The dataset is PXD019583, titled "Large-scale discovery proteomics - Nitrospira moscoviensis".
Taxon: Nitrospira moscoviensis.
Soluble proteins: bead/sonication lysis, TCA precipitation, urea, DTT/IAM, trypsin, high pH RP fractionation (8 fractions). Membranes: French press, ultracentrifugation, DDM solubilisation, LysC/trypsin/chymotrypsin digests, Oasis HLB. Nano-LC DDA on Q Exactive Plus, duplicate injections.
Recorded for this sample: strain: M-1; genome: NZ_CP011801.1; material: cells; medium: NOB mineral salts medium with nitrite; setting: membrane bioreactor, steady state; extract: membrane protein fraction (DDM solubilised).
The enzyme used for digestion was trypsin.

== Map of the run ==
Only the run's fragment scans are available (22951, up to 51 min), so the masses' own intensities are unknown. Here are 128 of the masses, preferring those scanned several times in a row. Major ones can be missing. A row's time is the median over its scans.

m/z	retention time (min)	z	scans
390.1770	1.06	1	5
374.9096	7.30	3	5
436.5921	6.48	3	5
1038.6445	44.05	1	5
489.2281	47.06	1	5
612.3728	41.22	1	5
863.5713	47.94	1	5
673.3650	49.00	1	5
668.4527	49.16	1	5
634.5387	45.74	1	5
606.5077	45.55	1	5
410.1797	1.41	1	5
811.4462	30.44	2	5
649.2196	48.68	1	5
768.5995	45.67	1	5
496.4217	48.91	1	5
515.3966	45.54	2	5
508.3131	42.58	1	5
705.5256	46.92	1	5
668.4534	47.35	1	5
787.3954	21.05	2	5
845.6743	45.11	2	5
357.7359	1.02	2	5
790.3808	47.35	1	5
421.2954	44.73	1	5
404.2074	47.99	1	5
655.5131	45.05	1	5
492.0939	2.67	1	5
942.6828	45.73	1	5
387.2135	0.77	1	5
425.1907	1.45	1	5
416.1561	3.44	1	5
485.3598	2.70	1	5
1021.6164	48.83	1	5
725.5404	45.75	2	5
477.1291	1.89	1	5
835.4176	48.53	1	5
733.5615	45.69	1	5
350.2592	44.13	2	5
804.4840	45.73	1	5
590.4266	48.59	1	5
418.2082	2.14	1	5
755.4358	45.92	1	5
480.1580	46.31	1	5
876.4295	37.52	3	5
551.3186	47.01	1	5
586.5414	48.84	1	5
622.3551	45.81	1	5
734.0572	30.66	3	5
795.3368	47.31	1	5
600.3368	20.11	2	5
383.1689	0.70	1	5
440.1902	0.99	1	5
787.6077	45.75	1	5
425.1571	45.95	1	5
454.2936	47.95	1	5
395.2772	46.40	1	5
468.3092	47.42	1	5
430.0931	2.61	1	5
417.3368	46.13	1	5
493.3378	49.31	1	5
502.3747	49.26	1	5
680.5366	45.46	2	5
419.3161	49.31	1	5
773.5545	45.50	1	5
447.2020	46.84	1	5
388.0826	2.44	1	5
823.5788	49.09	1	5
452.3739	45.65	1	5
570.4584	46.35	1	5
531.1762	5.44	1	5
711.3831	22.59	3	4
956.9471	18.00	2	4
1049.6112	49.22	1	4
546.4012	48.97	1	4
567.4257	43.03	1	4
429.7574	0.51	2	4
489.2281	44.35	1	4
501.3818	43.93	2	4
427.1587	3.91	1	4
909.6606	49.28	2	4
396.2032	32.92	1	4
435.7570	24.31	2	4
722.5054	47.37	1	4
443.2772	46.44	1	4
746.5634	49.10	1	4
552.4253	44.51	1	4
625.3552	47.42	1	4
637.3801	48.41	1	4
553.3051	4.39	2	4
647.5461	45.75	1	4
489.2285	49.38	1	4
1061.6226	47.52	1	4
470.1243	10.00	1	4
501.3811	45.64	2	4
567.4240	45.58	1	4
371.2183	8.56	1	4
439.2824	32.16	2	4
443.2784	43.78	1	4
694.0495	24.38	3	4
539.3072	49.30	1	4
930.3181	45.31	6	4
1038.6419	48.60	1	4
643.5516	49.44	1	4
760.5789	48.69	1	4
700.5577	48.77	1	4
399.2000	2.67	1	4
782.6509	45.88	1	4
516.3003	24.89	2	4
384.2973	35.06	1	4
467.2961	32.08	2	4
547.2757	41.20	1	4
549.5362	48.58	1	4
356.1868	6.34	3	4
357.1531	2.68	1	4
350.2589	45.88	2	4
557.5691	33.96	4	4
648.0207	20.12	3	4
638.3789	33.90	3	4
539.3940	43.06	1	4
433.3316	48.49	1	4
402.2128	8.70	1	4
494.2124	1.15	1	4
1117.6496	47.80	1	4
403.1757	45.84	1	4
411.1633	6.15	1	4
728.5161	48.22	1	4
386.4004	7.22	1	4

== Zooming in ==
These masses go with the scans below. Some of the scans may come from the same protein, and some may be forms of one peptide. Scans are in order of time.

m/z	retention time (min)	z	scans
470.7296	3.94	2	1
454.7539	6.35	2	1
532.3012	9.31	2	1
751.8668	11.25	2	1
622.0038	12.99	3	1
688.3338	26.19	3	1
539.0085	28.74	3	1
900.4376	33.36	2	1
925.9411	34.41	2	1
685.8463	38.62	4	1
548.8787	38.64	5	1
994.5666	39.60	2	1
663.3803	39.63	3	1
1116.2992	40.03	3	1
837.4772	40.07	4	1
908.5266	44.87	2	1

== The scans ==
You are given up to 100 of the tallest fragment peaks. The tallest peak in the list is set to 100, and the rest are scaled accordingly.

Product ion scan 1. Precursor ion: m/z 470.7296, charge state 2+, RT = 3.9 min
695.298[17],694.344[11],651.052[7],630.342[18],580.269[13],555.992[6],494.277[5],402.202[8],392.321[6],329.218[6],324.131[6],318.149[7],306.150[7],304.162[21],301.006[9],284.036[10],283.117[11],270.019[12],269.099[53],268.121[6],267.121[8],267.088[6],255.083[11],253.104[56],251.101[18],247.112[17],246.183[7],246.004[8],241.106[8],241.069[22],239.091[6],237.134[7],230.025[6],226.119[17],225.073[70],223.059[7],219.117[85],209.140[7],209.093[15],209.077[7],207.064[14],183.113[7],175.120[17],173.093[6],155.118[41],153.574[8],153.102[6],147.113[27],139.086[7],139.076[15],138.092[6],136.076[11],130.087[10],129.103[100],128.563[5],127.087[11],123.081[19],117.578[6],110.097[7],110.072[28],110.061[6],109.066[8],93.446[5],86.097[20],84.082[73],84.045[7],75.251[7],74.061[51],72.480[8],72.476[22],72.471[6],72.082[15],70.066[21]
What it could be: {"M(ox)VAETM(ox)VK": "fairly high"}
From: Penicillin-binding protein activator LpoB (NITMOv2_3177, A0A0K2GF46)
Marked peaks: y1 +K 147.113, y2 +V 246.183, y6 694.344, b2 +M(ox)V 247.112, b3 +A 318.149, y1-H2O 129.103, y1-NH3 130.087, y3-CH4SO 329.218, b2-CH4SO 183.113, a2 219.117, imm V 72.082, imm T 74.061, imm E-H2O 84.045, imm K-NH3 84.082

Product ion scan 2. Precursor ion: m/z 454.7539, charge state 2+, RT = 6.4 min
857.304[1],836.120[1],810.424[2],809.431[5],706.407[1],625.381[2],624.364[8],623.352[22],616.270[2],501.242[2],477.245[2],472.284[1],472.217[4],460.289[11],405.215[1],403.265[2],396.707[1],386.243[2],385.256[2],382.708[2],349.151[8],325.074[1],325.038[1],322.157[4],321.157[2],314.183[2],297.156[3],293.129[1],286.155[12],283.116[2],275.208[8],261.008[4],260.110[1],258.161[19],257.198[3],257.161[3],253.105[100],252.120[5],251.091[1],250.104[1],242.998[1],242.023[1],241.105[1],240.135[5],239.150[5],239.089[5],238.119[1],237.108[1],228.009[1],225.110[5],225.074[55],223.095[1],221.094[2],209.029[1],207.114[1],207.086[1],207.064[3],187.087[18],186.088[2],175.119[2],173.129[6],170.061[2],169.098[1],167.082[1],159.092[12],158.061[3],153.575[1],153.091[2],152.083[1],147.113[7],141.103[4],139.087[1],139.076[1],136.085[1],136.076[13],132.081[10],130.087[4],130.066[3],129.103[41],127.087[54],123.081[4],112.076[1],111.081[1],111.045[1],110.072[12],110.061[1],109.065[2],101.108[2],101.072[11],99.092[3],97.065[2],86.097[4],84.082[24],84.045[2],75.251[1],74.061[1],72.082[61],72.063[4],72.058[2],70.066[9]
What it could be: {"VWYGQKK": "high"}
From: Penicillin-binding protein activator LpoB (NITMOv2_3177, A0A0K2GF46)
Marked peaks: y1 +K 147.113, y2 +K 275.208, y3 +Q 403.265, y4 +G 460.289, y5 +Y 623.352, y6 +W 809.431, y6++ 405.215, b2 +VW 286.155, y1-H2O 129.103, y1-NH3 130.087, y2-H2O 257.198, y3-H2O 385.256, y3-NH3 386.243, y6-NH3++ 396.707, a2 258.161, int. GQK 314.183, int. YGQ 349.151, int. YGQK 477.245, imm V 72.082, imm Q-NH3 84.045, imm K-NH3 84.082, imm Q 101.072, imm K 101.108, imm Y 136.076, imm W 159.092

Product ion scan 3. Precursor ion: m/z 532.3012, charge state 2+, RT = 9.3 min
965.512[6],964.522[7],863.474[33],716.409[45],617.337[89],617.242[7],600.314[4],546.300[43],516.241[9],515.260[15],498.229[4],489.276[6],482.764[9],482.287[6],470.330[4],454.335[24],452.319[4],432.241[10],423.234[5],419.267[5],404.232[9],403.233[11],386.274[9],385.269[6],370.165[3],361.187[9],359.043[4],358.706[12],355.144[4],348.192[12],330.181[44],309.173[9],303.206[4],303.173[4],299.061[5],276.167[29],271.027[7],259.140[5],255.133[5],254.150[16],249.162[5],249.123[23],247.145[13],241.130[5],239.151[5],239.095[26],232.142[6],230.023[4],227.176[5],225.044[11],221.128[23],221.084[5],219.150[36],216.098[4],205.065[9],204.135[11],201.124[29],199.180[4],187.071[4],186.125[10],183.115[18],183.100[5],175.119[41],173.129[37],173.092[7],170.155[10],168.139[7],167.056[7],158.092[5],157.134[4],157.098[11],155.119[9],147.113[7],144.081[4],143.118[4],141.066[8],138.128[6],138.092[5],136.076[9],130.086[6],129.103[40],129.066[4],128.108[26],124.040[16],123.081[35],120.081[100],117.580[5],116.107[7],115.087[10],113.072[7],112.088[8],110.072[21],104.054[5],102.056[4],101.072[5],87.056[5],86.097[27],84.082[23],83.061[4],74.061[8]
What it could be: {"VTFVAGKGER": "high"}
From: Penicillin-binding protein activator LpoB (NITMOv2_3177, A0A0K2GF46)
Marked peaks: y1 +R 175.119, y3 +GE 361.187, y4 +K 489.276, y5 +G 546.300, y6 +A 617.337, y6++ 309.173, y7 +V 716.409, y7++ 358.706, y8 +F 863.474, y8++ 432.241, y9 +T 964.522, y9++ 482.764, b2 +VT 201.124, b3 +F 348.192, y1-NH3 158.092, y6-NH3 600.314, y8-H2O++ 423.234, b2-H2O 183.115, b3-H2O 330.181, a2 173.129, int. AG-CO 101.072, int. AG 129.066, int. GK 186.125, int. GE 187.071, int. FV-CO 219.150, int. TF-CO 221.128, int. FV 247.145, int. TF 249.123, imm T 74.061, imm K-NH3 84.082, imm E 102.056, imm R-NH3 112.088, imm F 120.081

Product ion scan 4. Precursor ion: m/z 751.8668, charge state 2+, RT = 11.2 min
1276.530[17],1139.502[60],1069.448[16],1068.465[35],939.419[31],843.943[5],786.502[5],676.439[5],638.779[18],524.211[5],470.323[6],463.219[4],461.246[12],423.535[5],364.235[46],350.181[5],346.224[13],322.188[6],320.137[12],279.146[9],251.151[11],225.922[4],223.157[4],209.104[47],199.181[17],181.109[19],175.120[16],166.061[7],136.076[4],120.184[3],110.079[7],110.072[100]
What it could be: {"IIHAEGEYEASQR": "high"}
From: Protein QmcA (NITMOv2_0375, A0A0K2G754)
Marked peaks: y1 +R 175.120, y4 +ASQ 461.246, y8 939.419, y9 +E 1068.465, y10 +A 1139.502, y11++ +H 638.779, b3 +IIH 364.235, b3-H2O 346.224, a2 199.181, int. HA-CO 181.109, int. HA 209.104, int. IH-CO 223.157, int. IH 251.151, int. IHA 322.188, imm H 110.072, imm Y 136.076

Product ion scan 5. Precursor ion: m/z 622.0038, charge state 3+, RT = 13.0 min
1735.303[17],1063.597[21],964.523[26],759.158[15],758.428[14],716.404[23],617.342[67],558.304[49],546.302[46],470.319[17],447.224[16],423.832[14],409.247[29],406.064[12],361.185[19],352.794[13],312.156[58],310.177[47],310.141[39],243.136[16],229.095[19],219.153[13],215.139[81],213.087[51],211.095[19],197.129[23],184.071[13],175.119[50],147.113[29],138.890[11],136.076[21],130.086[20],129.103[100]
Against scan 3, the neutral mass is about 800.40 Da heavier. Recurring here: scan 3's y1, y3, y5, y6, y7 and y9.
What it could be: {"ELTNSQKVTFVAGKGER": "high"}
From: Penicillin-binding protein activator LpoB (NITMOv2_3177, A0A0K2GF46)
Marked peaks: y1 +R 175.119, y3 +GE 361.185, y5 +GK 546.302, y6 +A 617.342, y7 +V 716.404, y9 +TF 964.523, y10 +V 1063.597, b2 +EL 243.136, a2 215.139

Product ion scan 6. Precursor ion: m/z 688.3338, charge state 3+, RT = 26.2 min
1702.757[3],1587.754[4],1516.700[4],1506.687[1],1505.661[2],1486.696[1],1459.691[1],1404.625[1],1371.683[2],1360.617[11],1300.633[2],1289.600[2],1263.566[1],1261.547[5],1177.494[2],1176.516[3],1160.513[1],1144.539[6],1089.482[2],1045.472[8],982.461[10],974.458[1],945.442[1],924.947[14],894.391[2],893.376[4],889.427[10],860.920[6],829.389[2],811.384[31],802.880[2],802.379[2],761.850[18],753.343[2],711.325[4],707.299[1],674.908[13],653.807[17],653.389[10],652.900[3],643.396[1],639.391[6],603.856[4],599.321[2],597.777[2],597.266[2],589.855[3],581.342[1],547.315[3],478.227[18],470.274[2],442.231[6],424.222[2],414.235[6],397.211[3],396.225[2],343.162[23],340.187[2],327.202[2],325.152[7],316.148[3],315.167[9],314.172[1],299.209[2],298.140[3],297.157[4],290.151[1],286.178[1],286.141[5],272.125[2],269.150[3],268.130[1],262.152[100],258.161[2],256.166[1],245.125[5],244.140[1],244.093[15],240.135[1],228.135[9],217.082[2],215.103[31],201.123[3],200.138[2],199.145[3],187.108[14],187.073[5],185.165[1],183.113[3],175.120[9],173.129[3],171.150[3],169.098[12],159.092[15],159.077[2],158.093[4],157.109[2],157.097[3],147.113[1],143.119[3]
What it could be: {"VDAGVVTDLSGRWNDTDSR": "high"}
From: Penicillin-binding protein activator LpoB (NITMOv2_3177, A0A0K2GF46)
Marked peaks: y1 +R 175.120, y2 +S 262.152, y4 +TD 478.227, y6 +ND 707.299, y7 +W 893.376, y10++ +SGR 597.266, y11++ +L 653.807, y12++ +D 711.325, y13++ +T 761.850, y14++ +V 811.384, y15++ +V 860.920, y16++ +G 889.427, y17++ +A 924.947, y18++ +D 982.461, b2 +VD 215.103, b3 +A 286.141, b4 +G 343.162, b5 +V 442.231, y1-H2O 157.109, y1-NH3 158.093, y2-H2O 244.140, y2-NH3 245.125, y9-NH3 1089.482, y10-NH3 1176.516, y11-NH3 1289.600, y12-NH3 1404.625, y13-NH3 1505.661, y13-NH3++ 753.343, y14-H2O++ 802.379, b3-H2O 268.130, b4-H2O 325.152, b5-H2O 424.222, a2 187.108, a4 315.167, a5 414.235, int. GV 157.097, int. DA-CO 159.077, int. VV-CO 171.150, int. VT-CO 173.129, int. VT-H2O 183.113, int. DA 187.073, int. VV 199.145, int. VT 201.123, int. TD 217.082, int. AGV 228.135, int. DAG 244.093, int. GVV 256.166, int. AGVV 327.202, imm W 159.092, y14-H2O++ M+1 802.880

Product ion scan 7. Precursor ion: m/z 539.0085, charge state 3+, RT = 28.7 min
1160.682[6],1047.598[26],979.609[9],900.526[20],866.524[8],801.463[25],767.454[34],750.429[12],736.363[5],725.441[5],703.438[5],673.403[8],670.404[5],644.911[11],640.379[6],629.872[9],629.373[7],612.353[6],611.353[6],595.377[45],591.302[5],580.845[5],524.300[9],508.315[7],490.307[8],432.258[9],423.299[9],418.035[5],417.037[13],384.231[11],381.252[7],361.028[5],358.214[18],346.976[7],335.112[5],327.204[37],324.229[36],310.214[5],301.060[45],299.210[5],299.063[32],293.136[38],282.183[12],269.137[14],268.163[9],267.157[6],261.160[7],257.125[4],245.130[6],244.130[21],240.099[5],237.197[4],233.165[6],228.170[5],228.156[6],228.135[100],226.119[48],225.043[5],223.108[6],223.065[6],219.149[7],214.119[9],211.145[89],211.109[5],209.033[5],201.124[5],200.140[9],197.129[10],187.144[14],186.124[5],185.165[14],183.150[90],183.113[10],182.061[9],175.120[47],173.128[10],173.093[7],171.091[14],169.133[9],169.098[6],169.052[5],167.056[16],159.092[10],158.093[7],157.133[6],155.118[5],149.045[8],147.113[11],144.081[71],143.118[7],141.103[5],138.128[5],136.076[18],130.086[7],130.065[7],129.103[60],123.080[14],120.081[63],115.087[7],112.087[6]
What it could be: {"LNVVPIIVPPLRER": "high"}
From: Nitrogen assimilation regulatory protein NtrX (ntrX, A0A0K2G9K9)
Marked peaks: y1 +R 175.120, y5 670.404, y6 +P 767.454, y6++ 384.231, y7 +V 866.524, y8 +I 979.609, y8++ 490.307, y10++ +PI 595.377, y11++ +V 644.911, b2 +LN 228.135, b3 +V 327.204, y1-NH3 158.093, y6-NH3 750.429, b2-NH3 211.109, a2 200.140, a3 299.210, int. VPI 310.214, int. PII 324.229, int. VPII 423.299, imm R-NH3 112.087
Further peaks fit a co-eluting peptide: GSVIPLFVQQIKER (3+, m/z 538.65): b3 244.130, y3 432.258, y5 673.403, y6 801.463, y7 900.526, y8 1047.598, y9 1160.682

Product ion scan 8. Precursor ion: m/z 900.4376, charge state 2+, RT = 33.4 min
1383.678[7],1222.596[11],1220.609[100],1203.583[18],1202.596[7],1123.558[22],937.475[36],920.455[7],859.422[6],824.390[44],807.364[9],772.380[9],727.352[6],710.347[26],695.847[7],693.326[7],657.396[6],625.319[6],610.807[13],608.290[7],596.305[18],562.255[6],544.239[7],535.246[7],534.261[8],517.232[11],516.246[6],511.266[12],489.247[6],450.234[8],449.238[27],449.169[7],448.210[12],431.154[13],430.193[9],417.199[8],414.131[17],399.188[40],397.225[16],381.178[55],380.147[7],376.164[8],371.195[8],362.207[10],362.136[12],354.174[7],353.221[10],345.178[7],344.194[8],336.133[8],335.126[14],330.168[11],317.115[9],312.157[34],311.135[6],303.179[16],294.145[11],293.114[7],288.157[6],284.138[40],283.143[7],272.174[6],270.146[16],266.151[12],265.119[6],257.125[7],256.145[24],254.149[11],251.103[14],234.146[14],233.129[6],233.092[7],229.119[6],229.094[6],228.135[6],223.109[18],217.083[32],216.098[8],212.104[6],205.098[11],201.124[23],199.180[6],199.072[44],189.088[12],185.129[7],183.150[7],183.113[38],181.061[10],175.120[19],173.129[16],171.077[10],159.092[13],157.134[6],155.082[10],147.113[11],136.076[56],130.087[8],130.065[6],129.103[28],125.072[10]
What it could be: {"ESLSYPWLNNFSQSK": "high"}
From: Penicillin-binding protein activator LpoB (NITMOv2_3177, A0A0K2GF46)
Marked peaks: y1 +K 147.113, y2 +S 234.146, y3 +Q 362.207, y4 +S 449.238, y5 +F 596.305, y6 +N 710.347, y7 +N 824.390, y8 +L 937.475, y9 +W 1123.558, y10 +P 1220.609, y10++ 610.807, y11 +Y 1383.678, b2 +ES 217.083, b3 +L 330.168, b4 +S 417.199, y1-H2O 129.103, y1-NH3 130.087, y3-H2O 344.194, y3-NH3 345.178, y6-NH3 693.326, y7-NH3 807.364, y8-NH3 920.455, y10-H2O 1202.596, y10-NH3 1203.583, b2-H2O 199.072, b3-H2O 312.157, b4-H2O 399.188, b5-H2O 562.255, a2 189.088, int. SL-CO 173.129, int. SL-H2O 183.113, int. SL 201.124, int. SQ 216.098, int. SY-CO 223.109, int. LN 228.135, int. NN 229.094, int. SY-H2O 233.092, int. SY 251.103, int. PW-CO 256.145, int. SLS-H2O 270.146, int. PW 284.138, int. SLS 288.157, int. NNF 376.164, int. PWL 397.225, int. LNNF 489.247, int. PWLN 511.266, int. PWLNNF 772.380, imm Y 136.076, imm W 159.092

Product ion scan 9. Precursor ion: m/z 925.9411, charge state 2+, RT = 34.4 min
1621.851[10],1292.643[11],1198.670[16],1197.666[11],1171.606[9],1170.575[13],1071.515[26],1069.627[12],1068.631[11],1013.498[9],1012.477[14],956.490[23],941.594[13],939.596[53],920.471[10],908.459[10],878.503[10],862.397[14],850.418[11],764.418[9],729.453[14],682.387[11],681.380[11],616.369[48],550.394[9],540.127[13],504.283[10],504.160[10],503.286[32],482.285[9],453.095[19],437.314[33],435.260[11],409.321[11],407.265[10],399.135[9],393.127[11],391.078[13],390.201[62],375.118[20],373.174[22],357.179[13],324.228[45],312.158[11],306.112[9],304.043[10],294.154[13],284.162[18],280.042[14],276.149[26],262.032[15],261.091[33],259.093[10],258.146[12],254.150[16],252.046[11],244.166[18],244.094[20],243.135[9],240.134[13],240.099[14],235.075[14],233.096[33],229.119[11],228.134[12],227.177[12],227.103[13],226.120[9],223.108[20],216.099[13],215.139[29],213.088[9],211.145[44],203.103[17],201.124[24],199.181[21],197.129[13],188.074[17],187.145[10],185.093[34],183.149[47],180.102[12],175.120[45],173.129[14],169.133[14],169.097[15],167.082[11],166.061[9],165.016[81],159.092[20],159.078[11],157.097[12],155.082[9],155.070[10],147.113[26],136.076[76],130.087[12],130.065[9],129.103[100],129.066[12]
What it could be: none found

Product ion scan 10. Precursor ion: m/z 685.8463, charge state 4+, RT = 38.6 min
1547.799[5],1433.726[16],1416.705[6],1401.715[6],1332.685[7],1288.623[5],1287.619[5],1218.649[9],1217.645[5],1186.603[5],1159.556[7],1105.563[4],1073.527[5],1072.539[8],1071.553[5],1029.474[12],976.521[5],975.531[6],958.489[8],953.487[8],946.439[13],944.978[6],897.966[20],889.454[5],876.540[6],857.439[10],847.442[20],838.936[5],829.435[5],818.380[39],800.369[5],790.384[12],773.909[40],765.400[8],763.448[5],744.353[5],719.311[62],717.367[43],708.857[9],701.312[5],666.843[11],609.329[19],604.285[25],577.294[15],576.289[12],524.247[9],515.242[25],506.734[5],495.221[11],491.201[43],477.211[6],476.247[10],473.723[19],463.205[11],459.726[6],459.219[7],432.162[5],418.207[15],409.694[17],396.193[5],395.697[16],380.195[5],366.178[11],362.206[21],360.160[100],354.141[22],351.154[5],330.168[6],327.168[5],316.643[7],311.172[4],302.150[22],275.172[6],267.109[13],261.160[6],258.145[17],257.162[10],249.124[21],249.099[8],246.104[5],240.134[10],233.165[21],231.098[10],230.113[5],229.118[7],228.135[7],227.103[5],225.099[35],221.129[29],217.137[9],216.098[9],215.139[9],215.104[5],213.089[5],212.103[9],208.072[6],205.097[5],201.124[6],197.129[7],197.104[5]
What it could be: {"SHEHIDVQTFITDLERELTNSQK": "high"}
From: Penicillin-binding protein activator LpoB (NITMOv2_3177, A0A0K2GF46)
Marked peaks: y2 +QK 275.172, y3 +S 362.206, y4 +N 476.247, y5 +T 577.294, y8 +REL 975.531, y10 +LE 1217.645, y10++ 609.329, y11 +D 1332.685, y11++ 666.843, y12 +T 1433.726, y12++ 717.367, y13++ +I 773.909, y14++ +F 847.442, y15++ +T 897.966, b2 +SH 225.099, b3 +E 354.141, b4 +H 491.201, b4++ 246.104, b5 +I 604.285, b6 +D 719.311, b6++ 360.160, b7 +V 818.380, b7++ 409.694, b8 +Q 946.439, b8++ 473.723, b9++ +T 524.247, y2-H2O 257.162, y2-NH3 258.145, y4-NH3 459.219, y4-NH3++ 230.113, y8-NH3 958.489, y12-NH3 1416.705, y12-NH3++ 708.857, y13-NH3++ 765.400, y14-NH3++ 838.936, y15-NH3++ 889.454, y16-NH3++ 953.487, b6-H2O++ 351.154, b7-H2O 800.369, b9-H2O 1029.474, b9-H2O++ 515.242, b18-H2O++ 1073.527, b22-H2O++ 1288.623, a2 197.104, a4 463.205, a5 576.289, a7 790.384, int. IT-H2O 197.129, int. ID-CO 201.124, int. DV 215.104, int. IT 215.139, int. TN 216.098, int. TF-CO 221.129, int. VQ 228.135, int. ID 229.118, int. FI-CO 233.165, int. HE-H2O 249.099, int. TF 249.124, int. FI 261.160, int. HE 267.109, int. ITD 330.168, int. HID 366.178, int. EHI 380.195, int. EHID 495.221

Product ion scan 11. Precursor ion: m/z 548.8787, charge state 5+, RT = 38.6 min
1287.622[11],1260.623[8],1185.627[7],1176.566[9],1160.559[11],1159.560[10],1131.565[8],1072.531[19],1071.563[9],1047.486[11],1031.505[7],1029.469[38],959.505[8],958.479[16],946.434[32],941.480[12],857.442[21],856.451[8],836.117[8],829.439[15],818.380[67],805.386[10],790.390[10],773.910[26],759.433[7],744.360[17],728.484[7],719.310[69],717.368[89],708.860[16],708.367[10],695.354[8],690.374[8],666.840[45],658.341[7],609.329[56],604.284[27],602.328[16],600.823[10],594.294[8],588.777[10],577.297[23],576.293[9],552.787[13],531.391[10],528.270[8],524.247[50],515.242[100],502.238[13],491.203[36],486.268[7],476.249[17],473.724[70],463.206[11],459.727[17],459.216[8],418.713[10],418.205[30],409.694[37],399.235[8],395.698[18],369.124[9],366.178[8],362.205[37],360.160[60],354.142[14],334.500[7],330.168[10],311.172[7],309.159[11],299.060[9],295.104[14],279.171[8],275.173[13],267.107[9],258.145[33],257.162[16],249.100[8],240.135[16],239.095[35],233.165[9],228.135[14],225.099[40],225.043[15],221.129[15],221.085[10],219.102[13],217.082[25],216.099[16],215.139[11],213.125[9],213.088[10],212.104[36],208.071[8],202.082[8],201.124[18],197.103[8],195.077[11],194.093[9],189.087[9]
Same neutral mass as scan 10, in a different charge state and at about the same time. Shared peaks include scan 10's y2, y3, y4, y5, y10++, y11++, y12++ and y13++.
What it could be: {"SHEHIDVQTFITDLERELTNSQK": "high"}
From: Penicillin-binding protein activator LpoB (NITMOv2_3177, A0A0K2GF46)
Marked peaks: y2 +QK 275.173, y3 +S 362.205, y4 +N 476.249, y5 +T 577.297, y6 +L 690.374, y9++ +ERE 552.787, y10++ +L 609.329, y11++ +D 666.840, y12++ +T 717.368, y13++ +I 773.910, b2 +SH 225.099, b3 +E 354.142, b4 +H 491.203, b5 +I 604.284, b6 +D 719.310, b6++ 360.160, b7 +V 818.380, b7++ 409.694, b8 +Q 946.434, b8++ 473.724, b9 +T 1047.486, b9++ 524.247, y2-H2O 257.162, y2-NH3 258.145, y4-NH3 459.216, y12-H2O++ 708.367, y12-NH3++ 708.860, b9-H2O 1029.469, b9-H2O++ 515.242, b10-H2O++ 588.777, a2 197.103, a4 463.206, a5 576.293, a7 790.390, int. TD-CO 189.087, int. NS 202.082, int. IT 215.139, int. TN 216.099, int. TD 217.082, int. VQ 228.135, int. HE-H2O 249.100, int. HE 267.107, int. ITD 330.168, int. HID 366.178, int. LER 399.235

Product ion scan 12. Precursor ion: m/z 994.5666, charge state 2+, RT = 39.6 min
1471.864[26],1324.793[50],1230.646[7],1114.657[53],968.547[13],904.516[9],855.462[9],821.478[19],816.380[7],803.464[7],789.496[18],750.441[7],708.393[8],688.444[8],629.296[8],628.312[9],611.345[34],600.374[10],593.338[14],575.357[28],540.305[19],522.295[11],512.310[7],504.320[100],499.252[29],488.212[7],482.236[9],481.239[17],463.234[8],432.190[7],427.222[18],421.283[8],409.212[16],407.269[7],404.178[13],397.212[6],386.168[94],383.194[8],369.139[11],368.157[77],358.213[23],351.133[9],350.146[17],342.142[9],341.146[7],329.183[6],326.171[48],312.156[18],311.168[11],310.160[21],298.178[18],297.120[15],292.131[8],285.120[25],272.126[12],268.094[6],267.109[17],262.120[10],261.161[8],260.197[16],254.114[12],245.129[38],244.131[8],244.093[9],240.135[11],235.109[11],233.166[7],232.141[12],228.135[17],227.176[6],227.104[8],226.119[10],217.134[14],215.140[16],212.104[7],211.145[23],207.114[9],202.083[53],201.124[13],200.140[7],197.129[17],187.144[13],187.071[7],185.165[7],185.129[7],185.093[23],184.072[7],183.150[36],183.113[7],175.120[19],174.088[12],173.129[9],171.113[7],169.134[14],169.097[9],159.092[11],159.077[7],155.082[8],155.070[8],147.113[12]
What it could be: {"NSTTIFPIPIDTLAPFIK": "high"}
From: Protein QmcA (NITMOv2_0375, A0A0K2G754)
Marked peaks: y1 +K 147.113, y2 +I 260.197, y3 +F 407.269, y4 +P 504.320, y5 +A 575.357, y6 +L 688.444, y7 +T 789.496, y8 +D 904.516, y10 +PI 1114.657, y12 +PI 1324.793, y13 +F 1471.864, b2 +NS 202.083, b4 +TT 404.178, b2-H2O 184.072, b3-H2O 285.120, b4-H2O 386.168, b5-H2O 499.252, a2 174.088, int. PID 326.171, int. IFP 358.213, int. PIPI 421.283, int. PIDT 427.222, int. PIDTL 540.305, int. PIDTLA 611.345

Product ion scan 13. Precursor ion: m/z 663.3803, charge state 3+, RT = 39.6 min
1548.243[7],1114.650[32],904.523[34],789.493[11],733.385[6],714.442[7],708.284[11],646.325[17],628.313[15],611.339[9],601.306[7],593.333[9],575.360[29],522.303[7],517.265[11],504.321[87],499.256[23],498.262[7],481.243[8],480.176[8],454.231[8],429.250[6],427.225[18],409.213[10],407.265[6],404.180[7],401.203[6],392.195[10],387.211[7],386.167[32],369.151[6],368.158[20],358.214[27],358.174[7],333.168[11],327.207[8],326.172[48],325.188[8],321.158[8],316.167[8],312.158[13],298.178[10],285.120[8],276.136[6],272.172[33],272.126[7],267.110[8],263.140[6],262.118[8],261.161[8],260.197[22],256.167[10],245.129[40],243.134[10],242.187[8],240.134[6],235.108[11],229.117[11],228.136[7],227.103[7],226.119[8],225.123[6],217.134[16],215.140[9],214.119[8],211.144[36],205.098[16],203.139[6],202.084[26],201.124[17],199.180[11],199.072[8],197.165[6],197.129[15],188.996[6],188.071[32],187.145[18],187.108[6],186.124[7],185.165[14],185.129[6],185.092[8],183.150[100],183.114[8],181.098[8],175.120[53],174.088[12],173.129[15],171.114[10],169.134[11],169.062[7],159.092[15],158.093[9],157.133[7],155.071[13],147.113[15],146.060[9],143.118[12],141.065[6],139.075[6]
The same neutral mass as scan 12, at another charge and at about the same time. Shared peaks include scan 12's y1, y2, y3, y4, y5, y7, y8 and y10.
What it could be: {"NSTTIFPIPIDTLAPFIK": "high"}
From: Protein QmcA (NITMOv2_0375, A0A0K2G754)
Marked peaks: y1 +K 147.113, y2 +I 260.197, y3 +F 407.265, y4 +P 504.321, y5 +A 575.360, y7 +TL 789.493, y8 +D 904.523, y10 +PI 1114.650, b2 +NS 202.084, b4 +TT 404.180, b5 +I 517.265, y2-H2O 242.187, b3-H2O 285.120, b4-H2O 386.167, b5-H2O 499.256, b6-H2O 646.325, a2 174.088, int. APF 316.167, int. PID 326.172, int. IFP 358.214, int. DTLA 401.203, int. LAPF 429.250, int. PIDTLA 611.339

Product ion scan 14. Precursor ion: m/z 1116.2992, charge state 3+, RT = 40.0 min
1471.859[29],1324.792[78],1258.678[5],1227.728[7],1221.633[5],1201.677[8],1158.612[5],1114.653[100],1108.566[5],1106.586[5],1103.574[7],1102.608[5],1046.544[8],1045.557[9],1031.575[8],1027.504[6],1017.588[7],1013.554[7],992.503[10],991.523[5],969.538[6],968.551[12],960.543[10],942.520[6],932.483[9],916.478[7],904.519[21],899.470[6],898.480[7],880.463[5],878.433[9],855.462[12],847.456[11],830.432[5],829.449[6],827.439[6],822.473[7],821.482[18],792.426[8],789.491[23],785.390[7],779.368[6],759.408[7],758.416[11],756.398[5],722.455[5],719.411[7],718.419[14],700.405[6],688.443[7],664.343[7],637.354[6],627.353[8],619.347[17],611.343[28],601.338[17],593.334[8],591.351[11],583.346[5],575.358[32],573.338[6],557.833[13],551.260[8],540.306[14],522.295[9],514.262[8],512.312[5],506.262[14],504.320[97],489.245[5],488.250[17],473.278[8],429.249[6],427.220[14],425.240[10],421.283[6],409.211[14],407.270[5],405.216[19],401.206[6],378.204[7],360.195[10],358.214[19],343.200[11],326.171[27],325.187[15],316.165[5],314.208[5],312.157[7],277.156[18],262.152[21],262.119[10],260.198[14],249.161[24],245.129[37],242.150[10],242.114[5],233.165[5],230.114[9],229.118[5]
Compared with scan 13, the neutral mass is about 1358.76 Da heavier. The peaks in common include that scan's y2, y3, y4, y5, y7, y8 and y10.
What it could be: {"YLQTLVEIAAEKNSTTIFPIPIDTLAPFIK": "fairly high"}
From: Protein QmcA (NITMOv2_0375, A0A0K2G754)
Marked peaks: y2 +IK 260.198, y3 +F 407.270, y4 +P 504.320, y5 +A 575.358, y6 +L 688.443, y7 +T 789.491, y8 +D 904.519, y9 +I 1017.588, y10 +P 1114.653, y10++ 557.833, y11 +I 1227.728, y12 +P 1324.792, y13 +F 1471.859, b2 +YL 277.156, b3 +Q 405.216, b4 +T 506.262, b5 +L 619.347, b6 +V 718.419, b7 +E 847.456, b8 +I 960.543, b9 +A 1031.575, b10 +A 1102.608, b4-H2O 488.250, b5-H2O 601.338, b6-H2O 700.405, b7-H2O 829.449, b7-NH3 830.432, b8-H2O 942.520, a2 249.161, a5 591.351, int. VE 229.118, int. QT 230.114, int. LQ 242.150, int. FP 245.129, int. TLV 314.208, int. APF 316.165, int. LQT-H2O 325.187, int. PID 326.171, int. LQT 343.200, int. IFP 358.214, int. DTLA 401.206, int. PIPI 421.283, int. PIDT 427.220, int. LAPF 429.249, int. PIDTL 540.306, int. PIDTLA 611.343, int. PIPIDT 637.354

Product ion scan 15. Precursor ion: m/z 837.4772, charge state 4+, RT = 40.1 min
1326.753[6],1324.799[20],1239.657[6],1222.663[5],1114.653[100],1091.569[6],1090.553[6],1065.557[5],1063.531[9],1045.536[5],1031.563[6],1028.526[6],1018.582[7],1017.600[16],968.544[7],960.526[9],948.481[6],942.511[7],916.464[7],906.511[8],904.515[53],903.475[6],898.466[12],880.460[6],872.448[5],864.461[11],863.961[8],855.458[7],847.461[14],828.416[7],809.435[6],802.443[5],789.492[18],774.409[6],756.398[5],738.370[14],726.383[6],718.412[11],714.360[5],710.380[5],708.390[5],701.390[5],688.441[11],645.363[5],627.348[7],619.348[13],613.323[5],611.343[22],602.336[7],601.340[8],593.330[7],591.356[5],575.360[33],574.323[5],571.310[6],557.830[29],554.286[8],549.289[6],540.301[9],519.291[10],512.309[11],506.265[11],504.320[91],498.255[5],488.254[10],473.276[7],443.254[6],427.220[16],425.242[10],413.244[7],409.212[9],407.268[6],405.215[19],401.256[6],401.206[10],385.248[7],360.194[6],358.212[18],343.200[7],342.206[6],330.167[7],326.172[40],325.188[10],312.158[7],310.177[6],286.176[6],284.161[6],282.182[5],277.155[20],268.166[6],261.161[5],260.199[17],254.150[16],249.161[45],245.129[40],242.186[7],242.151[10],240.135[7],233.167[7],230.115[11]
Same neutral mass as scan 14, in a different charge state and at about the same time. Recurring here: that scan's y5, y6, y7, y8, y9, y10, y10++ and y12.
What it could be: {"YLQTLVEIAAEKNSTTIFPIPIDTLAPFIK": "fairly high"}
From: Protein QmcA (NITMOv2_0375, A0A0K2G754)
Marked peaks: y2 +IK 260.199, y3 +F 407.268, y4 +P 504.320, y5 +A 575.360, y6 +L 688.441, y7 +T 789.492, y8 +D 904.515, y9 +I 1017.600, y10 +P 1114.653, y10++ 557.830, y12 +PI 1324.799, b2 +YL 277.155, b3 +Q 405.215, b4 +T 506.265, b5 +L 619.348, b6 +V 718.412, b7 +E 847.461, b9 +IA 1031.563, y2-H2O 242.186, b4-H2O 488.254, b5-H2O 601.340, b6-NH3 701.390, a2 249.161, a5 591.356, int. QT 230.115, int. IF-CO 233.167, int. LQ 242.151, int. FP 245.129, int. IF 261.161, int. TLA-H2O 268.166, int. LAP 282.182, int. TLA 286.176, int. IDT-H2O 312.158, int. LQT-H2O 325.188, int. PID 326.172, int. IDT 330.167, int. LVE 342.206, int. LQT 343.200, int. IFP 358.212, int. DTLA 401.206, int. VEIA 413.244, int. PIDT 427.220, int. TLVE 443.254, int. PIDTL 540.301, int. PIDTLA 611.343

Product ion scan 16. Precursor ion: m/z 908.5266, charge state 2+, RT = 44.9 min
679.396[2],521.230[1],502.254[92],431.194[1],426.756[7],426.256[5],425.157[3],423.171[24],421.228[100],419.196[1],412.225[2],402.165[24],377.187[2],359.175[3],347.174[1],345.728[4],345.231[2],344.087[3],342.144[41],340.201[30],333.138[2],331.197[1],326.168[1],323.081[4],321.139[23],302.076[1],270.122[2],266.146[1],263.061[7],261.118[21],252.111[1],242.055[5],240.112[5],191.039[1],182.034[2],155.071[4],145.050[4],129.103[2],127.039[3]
What it could be: unknown

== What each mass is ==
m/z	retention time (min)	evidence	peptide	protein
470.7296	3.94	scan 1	M(ox)VAETM(ox)VK	Penicillin-binding protein activator LpoB (A0A0K2GF46)
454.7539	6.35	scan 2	VWYGQKK	Penicillin-binding protein activator LpoB (A0A0K2GF46)
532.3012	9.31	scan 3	VTFVAGKGER	Penicillin-binding protein activator LpoB (A0A0K2GF46)
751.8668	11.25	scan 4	IIHAEGEYEASQR	Protein QmcA (A0A0K2G754)
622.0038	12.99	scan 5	ELTNSQKVTFVAGKGER	Penicillin-binding protein activator LpoB (A0A0K2GF46)
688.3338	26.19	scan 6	VDAGVVTDLSGRWNDTDSR	Penicillin-binding protein activator LpoB (A0A0K2GF46)
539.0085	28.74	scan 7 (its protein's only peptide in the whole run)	LNVVPIIVPPLRER	ntrX (rests on one peptide)
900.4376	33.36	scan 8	ESLSYPWLNNFSQSK	Penicillin-binding protein activator LpoB (A0A0K2GF46)
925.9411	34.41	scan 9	no label	-
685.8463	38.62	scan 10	SHEHIDVQTFITDLERELTNSQK	Penicillin-binding protein activator LpoB (A0A0K2GF46)
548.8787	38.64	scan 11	SHEHIDVQTFITDLERELTNSQK	Penicillin-binding protein activator LpoB (A0A0K2GF46)
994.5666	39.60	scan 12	NSTTIFPIPIDTLAPFIK	Protein QmcA (A0A0K2G754)
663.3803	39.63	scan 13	NSTTIFPIPIDTLAPFIK	Protein QmcA (A0A0K2G754)
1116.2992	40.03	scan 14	YLQTLVEIAAEKNSTTIFPIPIDTLAPFIK	Protein QmcA (A0A0K2G754)
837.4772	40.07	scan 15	YLQTLVEIAAEKNSTTIFPIPIDTLAPFIK	Protein QmcA (A0A0K2G754)
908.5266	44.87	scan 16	no label	-

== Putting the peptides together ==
- Scans 1, 2, 3, 5, 6, 8, 10 and 11: 7 peptides of Penicillin-binding protein activator LpoB (NITMOv2_3177, A0A0K2GF46). These scans cover residues 31-72, 87-119 and 185-191 of its 203 residues.
- Scans 4, 12, 13, 14 and 15: 3 peptides of Protein QmcA (NITMOv2_0375, A0A0K2G754). These scans cover residues 189-201 and 220-249 of its 254 residues.